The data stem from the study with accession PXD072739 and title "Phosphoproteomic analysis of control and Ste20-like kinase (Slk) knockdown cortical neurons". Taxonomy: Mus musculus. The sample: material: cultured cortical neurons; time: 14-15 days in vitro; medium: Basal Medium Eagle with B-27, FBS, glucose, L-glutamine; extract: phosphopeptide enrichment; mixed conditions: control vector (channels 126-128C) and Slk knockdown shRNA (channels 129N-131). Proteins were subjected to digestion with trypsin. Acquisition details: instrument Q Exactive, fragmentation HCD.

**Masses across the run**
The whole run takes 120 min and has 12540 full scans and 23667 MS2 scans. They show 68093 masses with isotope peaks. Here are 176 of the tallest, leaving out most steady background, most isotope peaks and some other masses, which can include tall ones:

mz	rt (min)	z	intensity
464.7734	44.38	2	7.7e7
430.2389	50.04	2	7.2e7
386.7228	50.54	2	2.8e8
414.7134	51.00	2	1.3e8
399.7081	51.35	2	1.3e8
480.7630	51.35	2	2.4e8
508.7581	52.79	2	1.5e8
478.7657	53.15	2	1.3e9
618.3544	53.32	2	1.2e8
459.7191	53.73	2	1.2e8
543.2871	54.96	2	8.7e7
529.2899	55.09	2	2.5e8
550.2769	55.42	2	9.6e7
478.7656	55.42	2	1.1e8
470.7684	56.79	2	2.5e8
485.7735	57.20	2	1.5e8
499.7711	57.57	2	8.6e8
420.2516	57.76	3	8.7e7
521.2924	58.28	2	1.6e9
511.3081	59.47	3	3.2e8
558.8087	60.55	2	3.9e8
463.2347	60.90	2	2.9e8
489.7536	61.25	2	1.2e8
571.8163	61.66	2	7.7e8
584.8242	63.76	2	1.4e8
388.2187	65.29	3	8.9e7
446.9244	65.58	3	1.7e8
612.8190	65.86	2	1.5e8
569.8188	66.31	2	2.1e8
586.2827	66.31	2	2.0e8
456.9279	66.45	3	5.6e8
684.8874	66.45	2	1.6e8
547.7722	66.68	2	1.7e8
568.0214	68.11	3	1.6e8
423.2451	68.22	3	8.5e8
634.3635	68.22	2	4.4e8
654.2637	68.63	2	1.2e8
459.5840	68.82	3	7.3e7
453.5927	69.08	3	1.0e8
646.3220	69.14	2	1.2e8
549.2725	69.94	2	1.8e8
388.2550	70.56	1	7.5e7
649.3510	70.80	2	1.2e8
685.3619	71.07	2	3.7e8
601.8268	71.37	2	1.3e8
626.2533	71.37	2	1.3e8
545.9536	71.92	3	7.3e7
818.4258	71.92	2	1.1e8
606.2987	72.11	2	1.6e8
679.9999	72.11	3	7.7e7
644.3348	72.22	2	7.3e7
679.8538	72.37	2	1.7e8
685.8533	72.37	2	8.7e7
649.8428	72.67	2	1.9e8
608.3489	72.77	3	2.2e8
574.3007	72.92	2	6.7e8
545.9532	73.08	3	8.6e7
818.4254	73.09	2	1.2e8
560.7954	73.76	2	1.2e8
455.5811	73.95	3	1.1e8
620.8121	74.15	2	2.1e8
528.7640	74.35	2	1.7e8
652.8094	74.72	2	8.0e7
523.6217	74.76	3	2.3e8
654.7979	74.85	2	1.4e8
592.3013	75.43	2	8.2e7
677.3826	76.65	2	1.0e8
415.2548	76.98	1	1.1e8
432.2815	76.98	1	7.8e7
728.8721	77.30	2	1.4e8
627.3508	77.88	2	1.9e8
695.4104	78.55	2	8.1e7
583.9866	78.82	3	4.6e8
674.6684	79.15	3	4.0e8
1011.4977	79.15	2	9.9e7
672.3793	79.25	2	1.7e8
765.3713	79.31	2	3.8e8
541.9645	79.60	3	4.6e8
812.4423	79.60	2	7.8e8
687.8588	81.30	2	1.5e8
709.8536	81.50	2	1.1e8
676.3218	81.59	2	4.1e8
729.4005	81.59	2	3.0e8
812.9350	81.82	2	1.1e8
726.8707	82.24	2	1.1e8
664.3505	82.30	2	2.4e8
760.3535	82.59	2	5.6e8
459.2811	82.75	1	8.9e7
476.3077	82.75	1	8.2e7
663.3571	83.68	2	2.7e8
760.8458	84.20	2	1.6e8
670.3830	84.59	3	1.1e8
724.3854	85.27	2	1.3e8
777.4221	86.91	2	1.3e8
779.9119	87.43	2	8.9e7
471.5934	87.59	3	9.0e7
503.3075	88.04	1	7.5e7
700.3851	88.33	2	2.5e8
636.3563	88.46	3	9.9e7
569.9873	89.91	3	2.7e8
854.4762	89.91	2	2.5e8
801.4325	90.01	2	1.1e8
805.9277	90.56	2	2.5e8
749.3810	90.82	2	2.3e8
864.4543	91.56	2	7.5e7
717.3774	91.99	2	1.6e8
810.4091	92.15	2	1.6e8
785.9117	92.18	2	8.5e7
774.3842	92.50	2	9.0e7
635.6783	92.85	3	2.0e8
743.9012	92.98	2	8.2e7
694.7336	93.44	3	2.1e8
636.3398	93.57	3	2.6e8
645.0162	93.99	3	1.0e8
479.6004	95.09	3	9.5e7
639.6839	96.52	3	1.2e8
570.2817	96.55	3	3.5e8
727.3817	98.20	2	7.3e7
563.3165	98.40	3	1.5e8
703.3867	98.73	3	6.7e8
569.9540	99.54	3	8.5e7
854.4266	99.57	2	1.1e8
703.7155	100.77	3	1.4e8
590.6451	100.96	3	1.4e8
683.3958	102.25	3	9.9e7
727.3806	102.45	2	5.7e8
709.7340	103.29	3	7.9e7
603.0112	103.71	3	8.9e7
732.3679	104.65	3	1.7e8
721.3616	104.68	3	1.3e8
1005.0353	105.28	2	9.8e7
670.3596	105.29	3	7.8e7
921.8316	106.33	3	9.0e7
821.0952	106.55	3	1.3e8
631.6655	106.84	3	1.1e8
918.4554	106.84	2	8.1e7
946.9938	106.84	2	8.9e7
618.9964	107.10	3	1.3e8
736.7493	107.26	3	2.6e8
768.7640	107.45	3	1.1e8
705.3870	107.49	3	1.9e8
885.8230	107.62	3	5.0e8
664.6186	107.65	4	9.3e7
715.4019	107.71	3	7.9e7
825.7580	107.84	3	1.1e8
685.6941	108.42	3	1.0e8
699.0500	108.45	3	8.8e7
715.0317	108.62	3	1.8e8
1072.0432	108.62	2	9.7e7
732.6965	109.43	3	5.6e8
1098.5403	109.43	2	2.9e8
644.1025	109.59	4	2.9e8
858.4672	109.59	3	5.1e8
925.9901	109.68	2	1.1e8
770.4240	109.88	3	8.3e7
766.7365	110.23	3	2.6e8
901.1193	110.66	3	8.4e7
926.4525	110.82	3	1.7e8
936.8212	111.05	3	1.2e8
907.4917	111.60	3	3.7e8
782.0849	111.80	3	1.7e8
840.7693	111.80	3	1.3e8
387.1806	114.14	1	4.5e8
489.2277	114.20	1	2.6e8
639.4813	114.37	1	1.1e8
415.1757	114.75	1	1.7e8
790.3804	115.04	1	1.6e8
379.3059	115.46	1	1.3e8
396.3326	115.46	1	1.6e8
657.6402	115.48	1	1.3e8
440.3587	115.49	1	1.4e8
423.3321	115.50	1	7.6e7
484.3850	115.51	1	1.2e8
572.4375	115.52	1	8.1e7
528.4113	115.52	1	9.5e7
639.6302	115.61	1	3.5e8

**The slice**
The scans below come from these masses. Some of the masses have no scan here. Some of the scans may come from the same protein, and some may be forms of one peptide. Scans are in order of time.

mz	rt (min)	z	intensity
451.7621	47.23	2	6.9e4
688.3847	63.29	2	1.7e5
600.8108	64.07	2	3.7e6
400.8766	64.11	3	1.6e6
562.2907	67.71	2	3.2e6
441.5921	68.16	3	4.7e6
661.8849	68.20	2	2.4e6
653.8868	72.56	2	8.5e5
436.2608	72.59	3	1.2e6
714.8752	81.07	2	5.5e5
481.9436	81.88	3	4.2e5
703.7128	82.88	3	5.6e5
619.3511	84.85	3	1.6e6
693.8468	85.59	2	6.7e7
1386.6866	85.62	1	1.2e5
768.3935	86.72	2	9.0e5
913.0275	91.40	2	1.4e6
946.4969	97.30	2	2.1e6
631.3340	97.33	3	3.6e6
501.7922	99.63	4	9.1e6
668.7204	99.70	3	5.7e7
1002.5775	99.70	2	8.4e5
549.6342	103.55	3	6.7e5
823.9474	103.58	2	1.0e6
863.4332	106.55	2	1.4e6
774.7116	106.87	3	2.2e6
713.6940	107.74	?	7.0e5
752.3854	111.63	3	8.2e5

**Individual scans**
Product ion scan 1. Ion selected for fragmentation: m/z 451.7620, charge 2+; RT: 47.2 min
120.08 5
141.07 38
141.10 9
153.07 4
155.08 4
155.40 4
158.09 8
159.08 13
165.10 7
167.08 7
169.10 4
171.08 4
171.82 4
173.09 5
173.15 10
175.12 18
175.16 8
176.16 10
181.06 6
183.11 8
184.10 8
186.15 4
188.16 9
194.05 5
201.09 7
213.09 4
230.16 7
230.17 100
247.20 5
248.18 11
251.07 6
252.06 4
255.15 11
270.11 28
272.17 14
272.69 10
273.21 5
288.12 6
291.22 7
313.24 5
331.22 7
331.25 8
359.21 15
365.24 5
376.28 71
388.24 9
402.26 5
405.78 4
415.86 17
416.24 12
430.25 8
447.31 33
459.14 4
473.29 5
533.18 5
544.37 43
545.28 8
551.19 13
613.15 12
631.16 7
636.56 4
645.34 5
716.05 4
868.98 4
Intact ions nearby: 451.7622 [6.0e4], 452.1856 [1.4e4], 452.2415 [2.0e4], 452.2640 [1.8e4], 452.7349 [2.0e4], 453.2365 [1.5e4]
Proposed peptide: (ac)-SSAAPAK(tmt)
Estimated confidence: low, 45%
Not ruled out: something else - low, 55%
Source protein: Tight junction-associated protein 1 (Tjap1, Q9DCD5), if the peptide is right
Fragment matches: cleaved tag at 230.17 | y1 at 376.28 | y3 at 544.37 | y2 at 447.31 | b3-18 at 270.11 | b3 at 288.12

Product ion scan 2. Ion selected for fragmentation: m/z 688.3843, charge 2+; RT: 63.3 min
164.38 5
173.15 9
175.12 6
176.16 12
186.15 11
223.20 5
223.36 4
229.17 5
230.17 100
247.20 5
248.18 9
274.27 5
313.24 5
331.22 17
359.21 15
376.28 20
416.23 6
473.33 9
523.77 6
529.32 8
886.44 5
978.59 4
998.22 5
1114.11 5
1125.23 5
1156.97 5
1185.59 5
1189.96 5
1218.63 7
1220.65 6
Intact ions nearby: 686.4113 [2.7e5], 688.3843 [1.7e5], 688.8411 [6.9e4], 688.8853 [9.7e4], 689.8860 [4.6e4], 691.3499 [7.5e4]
Proposed peptide: none found

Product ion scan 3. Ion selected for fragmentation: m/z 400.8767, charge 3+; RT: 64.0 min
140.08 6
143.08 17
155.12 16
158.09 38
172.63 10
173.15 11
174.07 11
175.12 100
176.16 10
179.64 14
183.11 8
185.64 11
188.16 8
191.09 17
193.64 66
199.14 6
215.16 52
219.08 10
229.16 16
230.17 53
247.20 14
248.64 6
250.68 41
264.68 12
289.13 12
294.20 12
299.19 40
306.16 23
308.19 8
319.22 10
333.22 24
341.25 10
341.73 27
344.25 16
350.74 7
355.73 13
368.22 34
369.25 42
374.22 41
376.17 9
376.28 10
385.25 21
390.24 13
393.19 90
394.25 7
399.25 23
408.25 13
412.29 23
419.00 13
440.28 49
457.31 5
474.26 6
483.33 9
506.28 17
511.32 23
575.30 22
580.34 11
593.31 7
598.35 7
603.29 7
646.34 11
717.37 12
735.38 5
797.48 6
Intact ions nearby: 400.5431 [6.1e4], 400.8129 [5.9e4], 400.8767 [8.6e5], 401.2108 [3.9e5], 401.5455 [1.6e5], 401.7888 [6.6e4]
Proposed peptide: (tmt)-RAAS(ph)LSMR
Estimated confidence: very high, 99%
Source protein: BCL2/adenovirus E1B 19 kDa protein-interacting protein 3-like (Bnip3l, Q9Z2F7)
Fragment matches: y1 at 175.12 | y3 at 393.19 | b1^2+ at 193.64 | cleaved tag at 230.17 | b2-17 at 440.28 | b4-98^2+ at 299.19 | y1-17 at 158.09 | parent-98^3+ at 368.22 | y2 at 306.16 | b6-98^2+ at 399.25 | b3-17 at 511.32 | y5-98 at 575.30 | int. SM-28 at 191.09 | y4 at 506.28 | int. AA at 143.08 | b2^2+ at 229.16 | b5-98^2+ at 355.73 | y2-17 at 289.13 | b3^2+ at 264.68 | y7-98 at 717.37 | y6-98 at 646.34 | int. SM at 219.08 | y3-17 at 376.17 | b6-98 at 797.48 | b2 at 457.31

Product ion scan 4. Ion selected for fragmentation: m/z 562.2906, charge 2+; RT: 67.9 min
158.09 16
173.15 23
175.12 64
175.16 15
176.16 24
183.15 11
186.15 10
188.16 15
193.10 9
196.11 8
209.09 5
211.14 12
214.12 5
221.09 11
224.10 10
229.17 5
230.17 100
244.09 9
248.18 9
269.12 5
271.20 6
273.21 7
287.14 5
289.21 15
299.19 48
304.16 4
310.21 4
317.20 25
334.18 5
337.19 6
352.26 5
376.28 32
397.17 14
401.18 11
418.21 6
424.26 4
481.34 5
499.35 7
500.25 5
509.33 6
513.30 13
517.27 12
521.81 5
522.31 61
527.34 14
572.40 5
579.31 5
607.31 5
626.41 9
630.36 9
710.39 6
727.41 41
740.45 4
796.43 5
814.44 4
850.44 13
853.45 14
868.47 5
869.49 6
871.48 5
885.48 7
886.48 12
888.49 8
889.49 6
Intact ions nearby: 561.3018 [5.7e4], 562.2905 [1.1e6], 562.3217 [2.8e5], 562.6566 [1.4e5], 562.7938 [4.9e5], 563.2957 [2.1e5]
Proposed peptide: (tmt)-S(ph)PIVNER
Estimated confidence: very high, 99%
Source protein: Serine/threonine-protein kinase PRP4 homolog (Prp4k, Q61136)
Fragment matches: cleaved tag at 230.17 | y1 at 175.12 | y6 at 727.41 | y1-17 at 158.09 | b1 at 397.17 | parent-98^2+ at 513.30 | y4 at 517.27 | y3-17 at 401.18 | y5 at 630.36 | y3 at 418.21 | b3-98 at 509.33 | y6-17 at 710.39 | y4-17 at 500.25 | b3 at 607.31 | a3 at 579.31 | y2-17 at 287.14 | int. PIVN at 424.26 | y2 at 304.16 | int. PIV at 310.21

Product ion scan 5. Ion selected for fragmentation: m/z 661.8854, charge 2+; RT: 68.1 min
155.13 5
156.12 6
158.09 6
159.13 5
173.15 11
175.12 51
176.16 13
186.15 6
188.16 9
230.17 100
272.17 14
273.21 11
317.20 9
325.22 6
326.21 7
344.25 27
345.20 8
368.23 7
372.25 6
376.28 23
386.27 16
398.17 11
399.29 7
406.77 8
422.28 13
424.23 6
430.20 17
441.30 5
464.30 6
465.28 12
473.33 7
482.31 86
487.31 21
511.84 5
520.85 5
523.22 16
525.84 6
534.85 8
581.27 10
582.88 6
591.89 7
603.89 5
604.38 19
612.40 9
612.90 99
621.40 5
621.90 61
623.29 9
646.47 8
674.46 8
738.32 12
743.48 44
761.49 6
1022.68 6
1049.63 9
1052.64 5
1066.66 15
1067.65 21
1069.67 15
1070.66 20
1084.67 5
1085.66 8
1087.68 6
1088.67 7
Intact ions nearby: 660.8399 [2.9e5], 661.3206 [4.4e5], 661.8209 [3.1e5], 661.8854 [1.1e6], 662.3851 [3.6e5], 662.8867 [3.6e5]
Proposed peptide: (tmt)-SK(tmt)S(ph)PPLR
Estimated confidence: high, 95%
Source protein: Serine/threonine-protein kinase PRP4 homolog (Prp4k, Q61136)
Fragment matches: cleaved tag at 230.17 | parent-98^2+ at 612.90 | y4 at 482.31 | y1 at 175.12 | b3-98 at 743.48 | y4-17 at 465.28 | b1 at 317.20 | a2 at 646.47 | b2 at 674.46 | y3-17 at 368.23 | y4-18 at 464.30 | y1-17 at 158.09 | b6-98^2+ at 525.84

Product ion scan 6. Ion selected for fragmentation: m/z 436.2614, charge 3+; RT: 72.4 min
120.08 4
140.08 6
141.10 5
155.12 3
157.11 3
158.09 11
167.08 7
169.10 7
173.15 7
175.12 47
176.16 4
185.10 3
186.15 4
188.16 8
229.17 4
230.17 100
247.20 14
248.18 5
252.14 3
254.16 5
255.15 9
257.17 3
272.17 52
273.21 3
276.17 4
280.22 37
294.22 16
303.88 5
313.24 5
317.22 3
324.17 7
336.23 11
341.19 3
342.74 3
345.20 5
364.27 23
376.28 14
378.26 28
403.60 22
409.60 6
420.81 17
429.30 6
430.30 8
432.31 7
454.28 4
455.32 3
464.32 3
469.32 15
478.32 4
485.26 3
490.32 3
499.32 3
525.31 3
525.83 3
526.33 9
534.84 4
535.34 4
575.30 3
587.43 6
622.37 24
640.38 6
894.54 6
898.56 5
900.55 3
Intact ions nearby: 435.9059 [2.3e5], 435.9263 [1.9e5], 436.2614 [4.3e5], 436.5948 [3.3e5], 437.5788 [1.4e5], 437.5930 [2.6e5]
Proposed peptide: (tmt)-K(tmt)PALS(ph)PR
Estimated confidence: high, 95%
Source protein: Capping protein-inhibiting regulator of actin dynamics (Cracd, Q5PR69)
Fragment matches: cleaved tag at 230.17 | y2 at 272.17 | y1 at 175.12 | b3^2+ at 378.26 | y6-98 at 622.37 | parent-98^3+ at 403.60 | b1^2+ at 294.22 | b5-98^2+ at 469.32 | y1-17 at 158.09 | y2-17 at 255.15 | b1 at 587.43 | y2-18 at 254.16 | y4-98 at 454.28 | b2^2+ at 342.74 | y3-98 at 341.19 | y1-18 at 157.11 | y5-98 at 525.31

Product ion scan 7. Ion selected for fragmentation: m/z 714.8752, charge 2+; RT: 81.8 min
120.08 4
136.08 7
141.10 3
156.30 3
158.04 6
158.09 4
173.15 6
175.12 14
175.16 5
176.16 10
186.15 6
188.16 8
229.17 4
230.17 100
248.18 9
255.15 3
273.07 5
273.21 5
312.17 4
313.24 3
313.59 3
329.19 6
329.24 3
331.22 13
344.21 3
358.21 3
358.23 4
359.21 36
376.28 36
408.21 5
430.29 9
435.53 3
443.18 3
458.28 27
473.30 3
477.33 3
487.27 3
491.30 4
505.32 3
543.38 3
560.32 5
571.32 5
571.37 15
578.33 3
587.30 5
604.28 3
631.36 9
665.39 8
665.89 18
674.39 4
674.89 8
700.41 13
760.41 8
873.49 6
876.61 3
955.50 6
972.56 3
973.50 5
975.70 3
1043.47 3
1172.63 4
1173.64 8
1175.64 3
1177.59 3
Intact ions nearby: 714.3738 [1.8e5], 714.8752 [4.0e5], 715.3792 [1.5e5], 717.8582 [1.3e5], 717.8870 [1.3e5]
Proposed peptide: (tmt)-EVIEAS(ph)DK(tmt)
Estimated confidence: very high, 99%
Source protein: Serine/threonine-protein kinase PRP4 homolog (Prp4k, Q61136)
Fragment matches: cleaved tag at 230.17 | y1 at 376.28 | b1 at 359.21 | b2 at 458.28 | parent-98^2+ at 665.89 | b3 at 571.37 | a1 at 331.22 | b4 at 700.41 | y4-98 at 631.36 | a2 at 430.29 | y5-98 at 760.41 | y6-98 at 873.49 | b7-98 at 955.50 | y3-98 at 560.32 | y2 at 491.30 | y7-98 at 972.56 | a3 at 543.38 | y2-18 at 473.30

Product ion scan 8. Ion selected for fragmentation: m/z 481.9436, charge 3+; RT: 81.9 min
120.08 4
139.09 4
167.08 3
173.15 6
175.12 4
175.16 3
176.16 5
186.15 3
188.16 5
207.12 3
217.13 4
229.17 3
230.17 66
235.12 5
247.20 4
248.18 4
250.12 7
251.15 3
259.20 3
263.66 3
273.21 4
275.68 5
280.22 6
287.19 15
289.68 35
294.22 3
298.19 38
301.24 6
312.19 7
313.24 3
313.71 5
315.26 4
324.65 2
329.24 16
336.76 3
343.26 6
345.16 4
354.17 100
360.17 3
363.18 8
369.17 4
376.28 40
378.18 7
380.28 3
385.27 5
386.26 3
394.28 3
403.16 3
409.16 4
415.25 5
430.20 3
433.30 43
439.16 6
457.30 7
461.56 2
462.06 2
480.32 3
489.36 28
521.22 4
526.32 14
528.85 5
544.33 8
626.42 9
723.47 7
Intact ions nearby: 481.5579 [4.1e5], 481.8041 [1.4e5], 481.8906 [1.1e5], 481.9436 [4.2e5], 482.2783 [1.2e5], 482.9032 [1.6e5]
Proposed peptide: (tmt)-VQS(ph)PPHLK(tmt)
Estimated confidence: very high, 99%
Source protein: Whirlin (Whrn, Q80VW5)
Fragment matches: cleaved tag at 230.17 | y1 at 376.28 | y2 at 489.36 | b1 at 329.24 | b3-98 at 526.32 | y3 at 626.42 | b2 at 457.30 | y4 at 723.47 | a1 at 301.24 | y3^2+ at 313.71

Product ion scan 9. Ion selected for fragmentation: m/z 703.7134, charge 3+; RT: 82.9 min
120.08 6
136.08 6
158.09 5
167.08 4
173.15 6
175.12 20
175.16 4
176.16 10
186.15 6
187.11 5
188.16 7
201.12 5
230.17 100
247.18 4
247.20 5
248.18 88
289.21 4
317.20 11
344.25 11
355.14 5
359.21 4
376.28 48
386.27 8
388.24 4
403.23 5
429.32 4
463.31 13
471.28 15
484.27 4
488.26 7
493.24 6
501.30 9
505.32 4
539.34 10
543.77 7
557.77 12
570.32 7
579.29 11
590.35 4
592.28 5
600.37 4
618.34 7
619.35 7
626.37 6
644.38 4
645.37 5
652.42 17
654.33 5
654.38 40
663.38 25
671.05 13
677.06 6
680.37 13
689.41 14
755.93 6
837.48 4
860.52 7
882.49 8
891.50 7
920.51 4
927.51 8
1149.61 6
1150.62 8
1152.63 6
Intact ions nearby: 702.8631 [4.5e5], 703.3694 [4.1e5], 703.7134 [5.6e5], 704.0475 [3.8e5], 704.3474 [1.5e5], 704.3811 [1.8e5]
Proposed peptide: not identified

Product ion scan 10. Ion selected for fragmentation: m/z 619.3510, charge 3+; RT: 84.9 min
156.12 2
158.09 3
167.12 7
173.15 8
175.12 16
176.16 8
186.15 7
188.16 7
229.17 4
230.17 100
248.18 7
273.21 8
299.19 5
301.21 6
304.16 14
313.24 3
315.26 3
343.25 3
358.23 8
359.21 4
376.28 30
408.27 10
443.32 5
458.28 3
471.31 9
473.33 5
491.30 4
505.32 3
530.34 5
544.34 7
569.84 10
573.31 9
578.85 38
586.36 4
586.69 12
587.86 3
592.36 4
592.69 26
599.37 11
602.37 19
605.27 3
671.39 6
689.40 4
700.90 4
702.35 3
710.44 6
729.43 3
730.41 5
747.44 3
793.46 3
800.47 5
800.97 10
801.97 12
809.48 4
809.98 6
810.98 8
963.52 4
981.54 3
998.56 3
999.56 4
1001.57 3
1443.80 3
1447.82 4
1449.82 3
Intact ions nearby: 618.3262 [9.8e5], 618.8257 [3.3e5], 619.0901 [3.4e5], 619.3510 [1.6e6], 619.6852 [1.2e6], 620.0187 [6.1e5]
Proposed peptide: (tmt)-AGLQMK(tmt)S(ph)PEK(tmt)
Estimated confidence: very high, 99%
Source protein: Pygopus 2 (Pygo2, Q80V76)
Fragment matches: cleaved tag at 230.17 | b7-98^2+ at 578.85 | y1 at 376.28 | y3 at 602.37 | parent-98^3+ at 586.69 | b4 at 599.37 | b3 at 471.31 | a1 at 273.21 | b2 at 358.23 | b6^2+ at 544.34 | b1 at 301.21 | y4-98 at 671.39 | a3 at 443.32 | b5 at 730.41 | y2 at 505.32 | y9-98^2+ at 729.43

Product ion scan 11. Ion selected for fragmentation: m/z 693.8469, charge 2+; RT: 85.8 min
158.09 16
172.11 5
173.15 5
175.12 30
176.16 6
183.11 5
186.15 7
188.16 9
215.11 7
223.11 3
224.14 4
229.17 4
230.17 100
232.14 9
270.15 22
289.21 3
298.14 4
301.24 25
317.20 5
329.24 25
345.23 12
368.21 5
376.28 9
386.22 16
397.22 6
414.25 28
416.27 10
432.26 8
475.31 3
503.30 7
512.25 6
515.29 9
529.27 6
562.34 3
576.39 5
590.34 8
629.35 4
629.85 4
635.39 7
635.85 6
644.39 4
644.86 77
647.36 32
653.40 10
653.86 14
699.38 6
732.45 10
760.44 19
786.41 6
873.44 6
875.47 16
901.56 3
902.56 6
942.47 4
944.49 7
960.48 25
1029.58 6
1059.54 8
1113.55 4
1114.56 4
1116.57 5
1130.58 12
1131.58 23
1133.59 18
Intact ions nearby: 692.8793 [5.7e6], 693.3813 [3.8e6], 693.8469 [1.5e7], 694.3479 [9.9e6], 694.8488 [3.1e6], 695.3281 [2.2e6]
Proposed peptide: (tmt)-VSSSGLDS(ph)LGR
Estimated confidence: very high, 99%
Source protein: Liprin-alpha-3 (Ppfia3, P60469)
Fragment matches: cleaved tag at 230.17 | parent-98^2+ at 644.86 | b5 at 647.36 | y1 at 175.12 | y4-98 at 414.25 | a1 at 301.24 | y10-98 at 960.48 | b1 at 329.24 | b6 at 760.44 | y1-17 at 158.09 | b7 at 875.47 | y3 at 345.23 | b2 at 416.27 | a6 at 732.45 | y2 at 232.14 | b4 at 590.34 | b3 at 503.30 | y2-17 at 215.11 | b8-98 at 944.49 | y8-98 at 786.41 | y5-98 at 529.27 | y9-98 at 873.44 | y7-98 at 699.38 | b5-18 at 629.35 | a3 at 475.31 | a4 at 562.34

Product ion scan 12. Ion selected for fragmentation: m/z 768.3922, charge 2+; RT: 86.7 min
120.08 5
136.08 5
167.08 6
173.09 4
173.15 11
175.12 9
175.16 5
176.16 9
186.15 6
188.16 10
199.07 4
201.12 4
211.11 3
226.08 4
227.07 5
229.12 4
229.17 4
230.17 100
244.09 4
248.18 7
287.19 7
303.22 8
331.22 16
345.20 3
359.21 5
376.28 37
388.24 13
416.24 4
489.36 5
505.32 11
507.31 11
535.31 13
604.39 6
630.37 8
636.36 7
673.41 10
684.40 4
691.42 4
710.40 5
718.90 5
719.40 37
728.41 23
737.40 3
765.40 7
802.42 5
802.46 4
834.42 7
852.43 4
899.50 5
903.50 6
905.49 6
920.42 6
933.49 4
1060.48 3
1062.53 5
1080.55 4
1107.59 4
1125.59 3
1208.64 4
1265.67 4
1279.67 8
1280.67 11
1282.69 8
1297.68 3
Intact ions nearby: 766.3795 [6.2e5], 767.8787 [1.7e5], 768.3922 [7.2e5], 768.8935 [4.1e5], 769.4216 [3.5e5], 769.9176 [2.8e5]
Proposed peptide: (tmt)-TGFTES(ph)VEK(tmt)
Estimated confidence: very high, 99%
Source protein: Pericentriolar material 1 protein (Pcm1, Q9R0L6)
Fragment matches: cleaved tag at 230.17 | parent-98^2+ at 719.40 | y1 at 376.28 | b1 at 331.22 | b2 at 388.24 | b3 at 535.31 | a3 at 507.31 | y2 at 505.32 | y4-98 at 673.41 | a1 at 303.22 | b6-98 at 834.42 | b5 at 765.40 | b4 at 636.36 | y6-98 at 903.50 | y3 at 604.39 | b8-98 at 1062.53 | immonium F at 120.08 | b7-98 at 933.49 | y8-98 at 1107.59 | y5-98 at 802.46 | a5 at 737.40

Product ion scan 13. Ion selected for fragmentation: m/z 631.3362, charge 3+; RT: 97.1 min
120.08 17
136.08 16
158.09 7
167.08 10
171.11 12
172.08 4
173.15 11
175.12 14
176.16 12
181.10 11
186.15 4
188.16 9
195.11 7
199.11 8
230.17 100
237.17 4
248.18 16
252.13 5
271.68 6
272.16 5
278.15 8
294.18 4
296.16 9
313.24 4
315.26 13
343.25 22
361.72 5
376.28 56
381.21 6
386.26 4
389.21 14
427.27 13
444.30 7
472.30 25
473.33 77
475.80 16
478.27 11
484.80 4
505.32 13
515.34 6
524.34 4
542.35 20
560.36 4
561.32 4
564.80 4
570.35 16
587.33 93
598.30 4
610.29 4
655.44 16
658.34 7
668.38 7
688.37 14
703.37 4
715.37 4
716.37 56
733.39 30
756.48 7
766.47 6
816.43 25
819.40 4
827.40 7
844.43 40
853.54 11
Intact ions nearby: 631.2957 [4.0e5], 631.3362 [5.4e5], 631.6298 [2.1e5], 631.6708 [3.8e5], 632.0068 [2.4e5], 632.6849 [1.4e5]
Proposed peptide: (tmt)-LEDEQPPTLS(ph)PK(tmt)
Estimated confidence: very high, 99%
Source protein: Calcium-activated potassium channel subunit alpha-1 (Kcnma1, Q08460)
Fragment matches: cleaved tag at 230.17 | b3 at 587.33 | y2 at 473.33 | b4 at 716.37 | y1 at 376.28 | b5 at 844.43 | b2 at 472.30 | a5 at 816.43 | b1 at 343.25 | y3-98 at 542.35 | y7-98^2+ at 475.80 | y4-98 at 655.44 | a4 at 688.37 | y6-98^2+ at 427.27 | a1 at 315.26 | int. PT-28 at 171.11 | int. PT-18 at 181.10 | y6-98 at 853.54 | int. PPT at 296.16 | int. PT at 199.11 | int. PPT-18 at 278.15 | int. PP at 195.11 | b5-17 at 827.40 | a2 at 444.30 | y5-98 at 756.48 | y3-98^2+ at 271.68 | y2^2+ at 237.17

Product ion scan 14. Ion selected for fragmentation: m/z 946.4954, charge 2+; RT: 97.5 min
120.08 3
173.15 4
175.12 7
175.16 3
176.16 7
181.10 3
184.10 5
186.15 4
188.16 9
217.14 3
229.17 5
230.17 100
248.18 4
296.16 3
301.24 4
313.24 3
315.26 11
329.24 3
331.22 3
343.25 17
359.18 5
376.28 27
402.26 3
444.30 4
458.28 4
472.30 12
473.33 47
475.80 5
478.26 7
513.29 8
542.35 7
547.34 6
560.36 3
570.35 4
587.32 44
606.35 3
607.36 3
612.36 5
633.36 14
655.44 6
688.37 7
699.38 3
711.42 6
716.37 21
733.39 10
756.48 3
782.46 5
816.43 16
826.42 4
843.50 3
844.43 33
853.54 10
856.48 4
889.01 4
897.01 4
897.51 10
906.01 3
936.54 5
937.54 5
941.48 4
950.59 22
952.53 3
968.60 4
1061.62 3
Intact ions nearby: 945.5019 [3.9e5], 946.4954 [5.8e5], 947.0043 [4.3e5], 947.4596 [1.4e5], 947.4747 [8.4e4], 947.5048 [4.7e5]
The same neutral mass as scan 13, in a different charge state and at about the same time. Shared peaks include that scan's b1, b2, b3, b4, b5, y1 and y2.
Proposed peptide: (tmt)-LEDEQPPTLS(ph)PK(tmt)
Estimated confidence: moderate, 80%
Not ruled out: (tmt)-LEDEQPPT(ph)LSPK(tmt) - very low, 15%
The fragments leave the site open.
Source protein: Calcium-activated potassium channel subunit alpha-1 (Kcnma1, Q08460)
Fragment matches for the first candidate: cleaved tag at 230.17 | y2 at 473.33 | b3 at 587.32 | b5 at 844.43 | y1 at 376.28 | y7-98 at 950.59 | b4 at 716.37 | b1 at 343.25 | a5 at 816.43 | b2 at 472.30 | a1 at 315.26 | parent-98^2+ at 897.51 | y6-98 at 853.54 | y3-98 at 542.35 | a4 at 688.37 | y4-98 at 655.44 | y7-98^2+ at 475.80 | b5-18 at 826.42 | a2 at 444.30 | b6 at 941.48 | int. PPT at 296.16 | y5-98 at 756.48

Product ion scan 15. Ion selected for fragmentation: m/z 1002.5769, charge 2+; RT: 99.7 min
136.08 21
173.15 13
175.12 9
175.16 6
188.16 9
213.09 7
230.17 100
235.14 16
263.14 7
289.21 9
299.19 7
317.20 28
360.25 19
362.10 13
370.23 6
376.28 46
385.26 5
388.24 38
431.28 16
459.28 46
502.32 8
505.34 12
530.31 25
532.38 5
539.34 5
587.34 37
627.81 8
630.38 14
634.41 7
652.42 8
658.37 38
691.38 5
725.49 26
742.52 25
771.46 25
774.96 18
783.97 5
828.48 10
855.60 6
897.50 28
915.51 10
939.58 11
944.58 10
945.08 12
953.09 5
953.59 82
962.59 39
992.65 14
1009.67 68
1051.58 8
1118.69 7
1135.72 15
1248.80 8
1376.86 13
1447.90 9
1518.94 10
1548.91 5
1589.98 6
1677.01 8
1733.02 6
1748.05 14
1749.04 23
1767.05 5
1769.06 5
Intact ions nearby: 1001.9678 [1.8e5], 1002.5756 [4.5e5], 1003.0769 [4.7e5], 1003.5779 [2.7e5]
Proposed peptide: (tmt)-SAAAGALGS(ph)PGLPLRK(tmt)
Estimated confidence: very high, 99%
Source protein: Liprin-alpha-3 (Ppfia3, P60469)
Fragment matches: cleaved tag at 230.17 | parent-98^2+ at 953.59 | y7 at 1009.67 | b3 at 459.28 | y1 at 376.28 | b6 at 658.37 | b2 at 388.24 | b5 at 587.34 | b1 at 317.20 | b9-98 at 897.50 | y4-17 at 725.49 | b4 at 530.31 | y4 at 742.52 | b7 at 771.46 | a2 at 360.25 | a3 at 431.28 | y9-98 at 1135.72 | y7-17 at 992.65 | a6 at 630.38 | y12-98 at 1376.86 | y14-98 at 1518.94 | b8 at 828.48 | a1 at 289.21 | y13-98 at 1447.90 | a4 at 502.32 | b11-98 at 1051.58 | y10-98 at 1248.80 | int. PGLPLR at 634.41 | b2-18 at 370.23 | y5 at 855.60 | y15-98 at 1589.98 | y2 at 532.38

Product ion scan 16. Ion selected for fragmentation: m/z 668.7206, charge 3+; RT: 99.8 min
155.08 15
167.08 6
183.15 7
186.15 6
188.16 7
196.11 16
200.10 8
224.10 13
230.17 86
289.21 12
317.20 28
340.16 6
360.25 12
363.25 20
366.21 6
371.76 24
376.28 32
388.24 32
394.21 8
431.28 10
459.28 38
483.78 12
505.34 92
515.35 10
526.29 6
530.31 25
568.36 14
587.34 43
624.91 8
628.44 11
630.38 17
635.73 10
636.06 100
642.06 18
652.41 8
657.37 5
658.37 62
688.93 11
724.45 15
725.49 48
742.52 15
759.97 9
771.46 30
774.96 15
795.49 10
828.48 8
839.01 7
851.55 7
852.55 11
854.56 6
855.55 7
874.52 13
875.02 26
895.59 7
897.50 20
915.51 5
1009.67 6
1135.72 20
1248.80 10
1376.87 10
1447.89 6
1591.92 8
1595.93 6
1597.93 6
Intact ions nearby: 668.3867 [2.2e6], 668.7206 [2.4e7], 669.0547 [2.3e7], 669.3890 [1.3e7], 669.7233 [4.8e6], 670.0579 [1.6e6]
Same neutral mass as scan 15, in a different charge state and at about the same time. Recurring here: scan 15's b4, b5, b6, b7, b8, y1, y4 and y7.
Proposed peptide: (tmt)-SAAAGALGS(ph)PGLPLRK(tmt)
Estimated confidence: very high, 99%
Source protein: Liprin-alpha-3 (Ppfia3, P60469)
Fragment matches: parent-98^3+ at 636.06 | y7^2+ at 505.34 | cleaved tag at 230.17 | b6 at 658.37 | y4-17 at 725.49 | b5 at 587.34 | b3 at 459.28 | y1 at 376.28 | b2 at 388.24 | b7 at 771.46 | b1 at 317.20 | b4 at 530.31 | y4^2+ at 371.76 | y4-17^2+ at 363.25 | y9-98 at 1135.72 | b9-98 at 897.50 | a6 at 630.38 | y13-98^2+ at 724.45 | y4 at 742.52 | int. PG at 155.08 | y9-98^2+ at 568.36 | a1 at 289.21 | a2 at 360.25 | y12-98^2+ at 688.93 | y3-17 at 628.44 | y12-98 at 1376.87 | y2-17 at 515.35 | y10-98 at 1248.80 | y15-98^2+ at 795.49 | a3 at 431.28 | y14-98^2+ at 759.97 | b8 at 828.48 | y10-98^2+ at 624.91 | int. AAG at 200.10 | y6-17 at 895.59 | y7 at 1009.67 | y13-98 at 1447.89

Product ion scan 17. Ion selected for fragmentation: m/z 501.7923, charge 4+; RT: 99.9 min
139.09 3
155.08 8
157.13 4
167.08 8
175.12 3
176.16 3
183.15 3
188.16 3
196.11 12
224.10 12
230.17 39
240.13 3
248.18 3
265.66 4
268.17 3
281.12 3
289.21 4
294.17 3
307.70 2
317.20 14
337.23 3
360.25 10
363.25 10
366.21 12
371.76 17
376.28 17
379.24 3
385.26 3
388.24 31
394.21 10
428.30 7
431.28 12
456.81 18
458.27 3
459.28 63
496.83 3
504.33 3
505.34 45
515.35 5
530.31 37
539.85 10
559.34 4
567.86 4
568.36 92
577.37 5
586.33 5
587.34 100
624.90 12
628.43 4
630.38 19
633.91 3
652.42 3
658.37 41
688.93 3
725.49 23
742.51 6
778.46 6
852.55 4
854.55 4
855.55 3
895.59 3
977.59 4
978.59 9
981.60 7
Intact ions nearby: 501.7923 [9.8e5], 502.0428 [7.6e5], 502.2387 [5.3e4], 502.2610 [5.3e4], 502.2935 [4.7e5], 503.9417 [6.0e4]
The same neutral mass as scan 16, in a different charge state and at about the same time. Recurring here: that scan's b3, b4, b5, b6, y1, y4, y4^2+ and y7^2+.
Proposed peptide: (tmt)-SAAAGALGS(ph)PGLPLRK(tmt)
Estimated confidence: very high, 99%
Source protein: Liprin-alpha-3 (Ppfia3, P60469)
Fragment matches: b5 at 587.34 | y9-98^2+ at 568.36 | b3 at 459.28 | y7^2+ at 505.34 | b6 at 658.37 | cleaved tag at 230.17 | b4 at 530.31 | b2 at 388.24 | y4-17 at 725.49 | a6 at 630.38 | y6^2+ at 456.81 | y1 at 376.28 | y4^2+ at 371.76 | b1 at 317.20 | y10-98^2+ at 624.90 | a3 at 431.28 | y4-17^2+ at 363.25 | y8-98^2+ at 539.85 | a2 at 360.25 | int. PG at 155.08 | y5^2+ at 428.30 | y4 at 742.51 | y2-17 at 515.35 | a5 at 559.34 | y3-17 at 628.43 | a1 at 289.21 | int. PGL at 268.17 | y7-17^2+ at 496.83 | y7^3+ at 337.23 | y12-98^2+ at 688.93 | y6-17 at 895.59

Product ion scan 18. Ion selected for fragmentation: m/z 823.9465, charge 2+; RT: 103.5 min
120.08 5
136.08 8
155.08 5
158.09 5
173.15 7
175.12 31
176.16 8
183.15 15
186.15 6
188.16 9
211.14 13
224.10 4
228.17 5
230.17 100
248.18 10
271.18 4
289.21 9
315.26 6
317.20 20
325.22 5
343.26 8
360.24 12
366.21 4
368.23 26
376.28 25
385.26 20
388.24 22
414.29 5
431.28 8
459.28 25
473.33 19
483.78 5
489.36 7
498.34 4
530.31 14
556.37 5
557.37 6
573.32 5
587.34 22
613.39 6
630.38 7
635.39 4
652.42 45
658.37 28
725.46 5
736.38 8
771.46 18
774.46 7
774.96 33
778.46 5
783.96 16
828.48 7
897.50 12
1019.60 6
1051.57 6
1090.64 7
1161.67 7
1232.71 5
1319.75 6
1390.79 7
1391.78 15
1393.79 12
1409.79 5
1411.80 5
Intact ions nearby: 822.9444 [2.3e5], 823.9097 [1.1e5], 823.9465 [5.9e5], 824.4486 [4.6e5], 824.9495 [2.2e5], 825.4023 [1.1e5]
Relative to scan 15, the neutral mass is about 357.26 Da lighter. Shared peaks include scan 15's b1, b2, b3, b4, b5, b6, b7 and b8. Moved by the same mass: scan 15's y2 to 175.12 (y1 here), y4 to 385.26 (y3 here), y5 to 498.34 (y4 here), y7 to 652.42 (y6 here).
Proposed peptide: (tmt)-SAAAGALGS(ph)PGLPLR
Estimated confidence: very high, 99%
Source protein: Liprin-alpha-3 (Ppfia3, P60469)
Fragment matches: cleaved tag at 230.17 | y6 at 652.42 | parent-98^2+ at 774.96 | y1 at 175.12 | b6 at 658.37 | y3-17 at 368.23 | b3 at 459.28 | b2 at 388.24 | b5 at 587.34 | b1 at 317.20 | y3 at 385.26 | b7 at 771.46 | int. LP-28 at 183.15 | b4 at 530.31 | int. LP at 211.14 | b9-98 at 897.50 | a2 at 360.24 | a1 at 289.21 | a3 at 431.28 | y12-98 at 1090.64 | a6 at 630.38 | b8 at 828.48 | y13-98 at 1161.67 | y11-98 at 1019.60 | b11-98 at 1051.57 | y8-98 at 778.46 | y14-98 at 1232.71 | y1-17 at 158.09 | int. PG at 155.08 | y6-17 at 635.39 | y4 at 498.34 | y2-17 at 271.18

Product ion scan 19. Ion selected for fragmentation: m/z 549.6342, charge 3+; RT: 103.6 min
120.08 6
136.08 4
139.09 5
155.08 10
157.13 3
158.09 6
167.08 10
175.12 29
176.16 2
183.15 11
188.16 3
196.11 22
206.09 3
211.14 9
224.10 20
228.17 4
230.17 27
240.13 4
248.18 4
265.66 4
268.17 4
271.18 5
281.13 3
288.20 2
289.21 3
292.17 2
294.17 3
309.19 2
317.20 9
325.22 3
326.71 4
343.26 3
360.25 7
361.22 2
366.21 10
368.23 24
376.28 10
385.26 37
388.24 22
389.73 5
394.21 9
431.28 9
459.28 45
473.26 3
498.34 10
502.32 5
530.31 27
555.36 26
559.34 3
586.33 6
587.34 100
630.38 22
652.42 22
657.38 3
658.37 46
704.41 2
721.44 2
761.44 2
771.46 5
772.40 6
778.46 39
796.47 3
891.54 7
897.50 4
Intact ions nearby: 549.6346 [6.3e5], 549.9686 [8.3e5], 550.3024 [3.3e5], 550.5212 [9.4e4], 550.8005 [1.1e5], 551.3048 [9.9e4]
The same neutral mass as scan 18, in a different charge state and at about the same time. Shared peaks include scan 18's b4, b5, b6, b7, y1, y3, y4 and y6.
Proposed peptide: (tmt)-SAAAGALGS(ph)PGLPLR
Estimated confidence: very high, 99%
Source protein: Liprin-alpha-3 (Ppfia3, P60469)
Fragment matches: b5 at 587.34 | b6 at 658.37 | b3 at 459.28 | y8-98 at 778.46 | y3 at 385.26 | y1 at 175.12 | cleaved tag at 230.17 | b4 at 530.31 | y5 at 555.36 | y3-17 at 368.23 | y6 at 652.42 | b2 at 388.24 | a6 at 630.38 | int. LP-28 at 183.15 | y4 at 498.34 | int. PG at 155.08 | int. LP at 211.14 | a3 at 431.28 | b1 at 317.20 | y9-98 at 891.54 | a2 at 360.25 | y1-17 at 158.09 | y8-98^2+ at 389.73 | a4 at 502.32 | b7 at 771.46 | y2-17 at 271.18 | int. PGL at 268.17 | y6^2+ at 326.71 | b9-98 at 897.50 | a5 at 559.34 | a1 at 289.21 | y7-98 at 721.44 | y7-98^2+ at 361.22 | y2 at 288.20

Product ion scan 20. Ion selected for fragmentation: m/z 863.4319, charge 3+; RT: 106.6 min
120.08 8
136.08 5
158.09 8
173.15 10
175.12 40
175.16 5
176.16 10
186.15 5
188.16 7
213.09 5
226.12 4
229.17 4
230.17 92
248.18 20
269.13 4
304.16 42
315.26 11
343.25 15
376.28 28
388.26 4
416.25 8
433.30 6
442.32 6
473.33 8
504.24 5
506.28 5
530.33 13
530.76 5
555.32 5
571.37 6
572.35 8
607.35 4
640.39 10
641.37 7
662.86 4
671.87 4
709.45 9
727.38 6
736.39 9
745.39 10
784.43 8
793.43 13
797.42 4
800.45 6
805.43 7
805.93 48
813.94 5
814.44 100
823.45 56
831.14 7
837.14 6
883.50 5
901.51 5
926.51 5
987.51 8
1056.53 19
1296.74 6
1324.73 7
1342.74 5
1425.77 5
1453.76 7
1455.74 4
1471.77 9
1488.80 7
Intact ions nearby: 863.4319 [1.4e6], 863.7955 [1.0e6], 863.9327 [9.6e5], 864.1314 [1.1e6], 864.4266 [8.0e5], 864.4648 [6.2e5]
Proposed peptide: (tmt)-S(ph)LSAFC(cam)GTGRWDVGGVALRGGR
Estimated confidence: very low, 25%
Not ruled out: (tmt)-LERMAQALALQAGS(ph)PEDGAPPR with an M+1 precursor - very low, 10%; (tmt)-LERMAQALALQ(deam)AGS(ph)PEDGAPPR - very low, 5%; something else - low, 60%
Fragment matches for the first candidate: cleaved tag at 230.17 | y1 at 175.12 | y19-18^2+ at 987.51 | immonium F at 120.08 | y1-17 at 158.09

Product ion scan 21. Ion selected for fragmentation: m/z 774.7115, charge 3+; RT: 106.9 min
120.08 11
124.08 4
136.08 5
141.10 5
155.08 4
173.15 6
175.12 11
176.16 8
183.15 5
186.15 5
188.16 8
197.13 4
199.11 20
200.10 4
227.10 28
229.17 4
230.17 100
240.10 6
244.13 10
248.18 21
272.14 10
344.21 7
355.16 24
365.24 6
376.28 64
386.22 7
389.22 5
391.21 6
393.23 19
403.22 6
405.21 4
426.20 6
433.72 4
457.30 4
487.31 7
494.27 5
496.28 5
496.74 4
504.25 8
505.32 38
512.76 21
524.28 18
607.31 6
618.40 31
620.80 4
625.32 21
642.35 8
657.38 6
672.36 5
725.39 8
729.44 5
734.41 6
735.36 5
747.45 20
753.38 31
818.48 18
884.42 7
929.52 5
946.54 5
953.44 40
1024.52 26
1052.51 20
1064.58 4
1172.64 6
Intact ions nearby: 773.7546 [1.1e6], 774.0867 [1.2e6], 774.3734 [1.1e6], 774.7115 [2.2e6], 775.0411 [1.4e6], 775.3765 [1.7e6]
Proposed peptide: (tmt)-YMTQMS(ph)VPEQAELEK(tmt)
Estimated confidence: very high, 99%
Source protein: Pericentriolar material 1 protein (Pcm1, Q9R0L6)
Fragment matches: cleaved tag at 230.17 | y1 at 376.28 | b6-98 at 953.44 | y2 at 505.32 | y3 at 618.40 | b4 at 753.38 | int. PE at 227.10 | int. PEQ at 355.16 | b3 at 625.32 | y4 at 747.45 | b7-98 at 1052.51 | int. PE-28 at 199.11 | b1 at 393.23 | y5 at 818.48 | b2 at 524.28 | a4 at 725.39 | b5 at 884.42 | y2-18 at 487.31 | b3-18 at 607.31 | int. PEQA at 426.20 | y8 at 1172.64 | a1 at 365.24 | y4-18 at 729.44 | immonium Y at 136.08 | y6-17 at 929.52 | b4-18 at 735.36 | a2 at 496.28 | y6 at 946.54 | int. VP at 197.13 | int. QA at 200.10

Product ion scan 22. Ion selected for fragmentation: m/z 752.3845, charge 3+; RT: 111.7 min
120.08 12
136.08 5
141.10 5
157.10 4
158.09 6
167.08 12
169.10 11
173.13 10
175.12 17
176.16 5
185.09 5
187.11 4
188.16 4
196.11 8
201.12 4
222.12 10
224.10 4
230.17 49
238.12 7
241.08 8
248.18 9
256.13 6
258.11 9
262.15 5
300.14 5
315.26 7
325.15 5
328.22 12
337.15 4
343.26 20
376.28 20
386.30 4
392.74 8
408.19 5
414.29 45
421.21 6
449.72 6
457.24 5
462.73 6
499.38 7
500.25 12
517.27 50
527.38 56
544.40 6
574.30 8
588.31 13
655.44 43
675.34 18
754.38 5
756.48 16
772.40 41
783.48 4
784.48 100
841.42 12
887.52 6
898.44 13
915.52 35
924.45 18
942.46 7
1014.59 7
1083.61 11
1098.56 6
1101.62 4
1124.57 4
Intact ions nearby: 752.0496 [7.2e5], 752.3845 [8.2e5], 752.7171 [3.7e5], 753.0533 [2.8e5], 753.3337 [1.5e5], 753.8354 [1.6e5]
Proposed peptide: (tmt)-LAIQEMVSLTS(ph)PSAPASSR with an M+1 precursor
Estimated confidence: very high, 98%
Source protein: Liprin-alpha-3 (Ppfia3, P60469)
Fragment matches: b5 at 784.48 | b3 at 527.38 | y5 at 517.27 | cleaved tag at 230.17 | b2 at 414.29 | b4 at 655.44 | y8 at 772.40 | b6 at 915.52 | b1 at 343.26 | y7 at 675.34 | y1 at 175.12 | a5 at 756.48 | y6 at 588.31 | int. PS-18 at 167.08 | y9-98 at 841.42 | y5-17 at 500.25 | b8-18 at 1083.61 | int. AP at 169.10 | int. SL-28 at 173.13 | int. QE at 258.11 | y10-98 at 942.46 | a1 at 315.26 | b7 at 1014.59 | int. PSA-18 at 238.12 | a3 at 499.38 | a6 at 887.52 | y1-17 at 158.09 | y9-98^2+ at 421.21 | int. PSA at 256.13 | int. PS at 185.09 | y2 at 262.15 | int. AP-28 at 141.10 | y8-18 at 754.38 | int. SL at 201.12 | a2 at 386.30 | b8 at 1101.62 | int. VS at 187.11 | int. PS-28 at 157.10

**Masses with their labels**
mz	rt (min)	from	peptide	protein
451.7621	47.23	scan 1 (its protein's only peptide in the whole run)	(ac)-SSAAPAK(tmt) (only a guess)	Tjap1, if the peptide is right (rests on one peptide)
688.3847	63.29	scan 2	unlabelled	-
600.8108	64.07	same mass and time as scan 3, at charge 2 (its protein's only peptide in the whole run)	(tmt)-RAAS(ph)LSMR	Bnip3l (rests on one peptide)
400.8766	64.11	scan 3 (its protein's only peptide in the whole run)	(tmt)-RAAS(ph)LSMR	Bnip3l (rests on one peptide)
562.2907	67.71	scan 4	(tmt)-S(ph)PIVNER	Prp4k
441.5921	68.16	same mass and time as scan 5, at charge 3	(tmt)-SK(tmt)S(ph)PPLR	Prp4k
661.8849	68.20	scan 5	(tmt)-SK(tmt)S(ph)PPLR	Prp4k
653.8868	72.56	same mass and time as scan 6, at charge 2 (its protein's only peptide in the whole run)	(tmt)-K(tmt)PALS(ph)PR	Cracd (rests on one peptide)
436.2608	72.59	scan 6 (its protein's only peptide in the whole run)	(tmt)-K(tmt)PALS(ph)PR	Cracd (rests on one peptide)
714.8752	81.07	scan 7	(tmt)-EVIEAS(ph)DK(tmt)	Prp4k
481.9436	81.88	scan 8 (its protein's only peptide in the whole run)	(tmt)-VQS(ph)PPHLK(tmt)	Whrn (rests on one peptide)
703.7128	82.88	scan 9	unlabelled	-
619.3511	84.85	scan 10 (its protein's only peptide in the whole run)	(tmt)-AGLQMK(tmt)S(ph)PEK(tmt)	Pygo2 (rests on one peptide)
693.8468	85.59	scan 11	(tmt)-VSSSGLDS(ph)LGR	Ppfia3
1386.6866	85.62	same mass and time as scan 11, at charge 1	(tmt)-VSSSGLDS(ph)LGR	Ppfia3
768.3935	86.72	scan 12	(tmt)-TGFTES(ph)VEK(tmt)	Pcm1
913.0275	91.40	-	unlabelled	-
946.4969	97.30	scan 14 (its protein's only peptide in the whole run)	(tmt)-LEDEQPPTLS(ph)PK(tmt) (site uncertain)	Kcnma1 (rests on one peptide)
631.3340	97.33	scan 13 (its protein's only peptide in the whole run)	(tmt)-LEDEQPPTLS(ph)PK(tmt)	Kcnma1 (rests on one peptide)
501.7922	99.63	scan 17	(tmt)-SAAAGALGS(ph)PGLPLRK(tmt)	Ppfia3
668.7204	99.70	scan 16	(tmt)-SAAAGALGS(ph)PGLPLRK(tmt)	Ppfia3
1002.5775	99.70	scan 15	(tmt)-SAAAGALGS(ph)PGLPLRK(tmt)	Ppfia3
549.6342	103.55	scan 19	(tmt)-SAAAGALGS(ph)PGLPLR	Ppfia3
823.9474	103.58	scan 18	(tmt)-SAAAGALGS(ph)PGLPLR	Ppfia3
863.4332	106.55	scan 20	(tmt)-S(ph)LSAFC(cam)GTGRWDVGGVALRGGR (only a guess)	-
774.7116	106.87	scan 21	(tmt)-YMTQMS(ph)VPEQAELEK(tmt)	Pcm1
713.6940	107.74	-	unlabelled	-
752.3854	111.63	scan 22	(tmt)-LAIQEMVSLTS(ph)PSAPASSR with an M+1 precursor	Ppfia3

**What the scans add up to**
- Scans 4, 5 and 7: 3 peptides of Serine/threonine-protein kinase PRP4 homolog (Prp4k, Q61136). These scans cover residues 83-90, 240-246 and 278-284 of its 1007 residues.
- Scans 11, 15, 16, 17, 18, 19 and 22: 4 peptides of Liprin-alpha-3 (Ppfia3, P60469). These scans cover residues 638-648, 896-914 and 1156-1171 of its 1194 residues.
- Scans 12 and 21: 2 peptides of Pericentriolar material 1 protein (Pcm1, Q9R0L6). These scans cover residues 88-102 and 1223-1231 of its 2025 residues.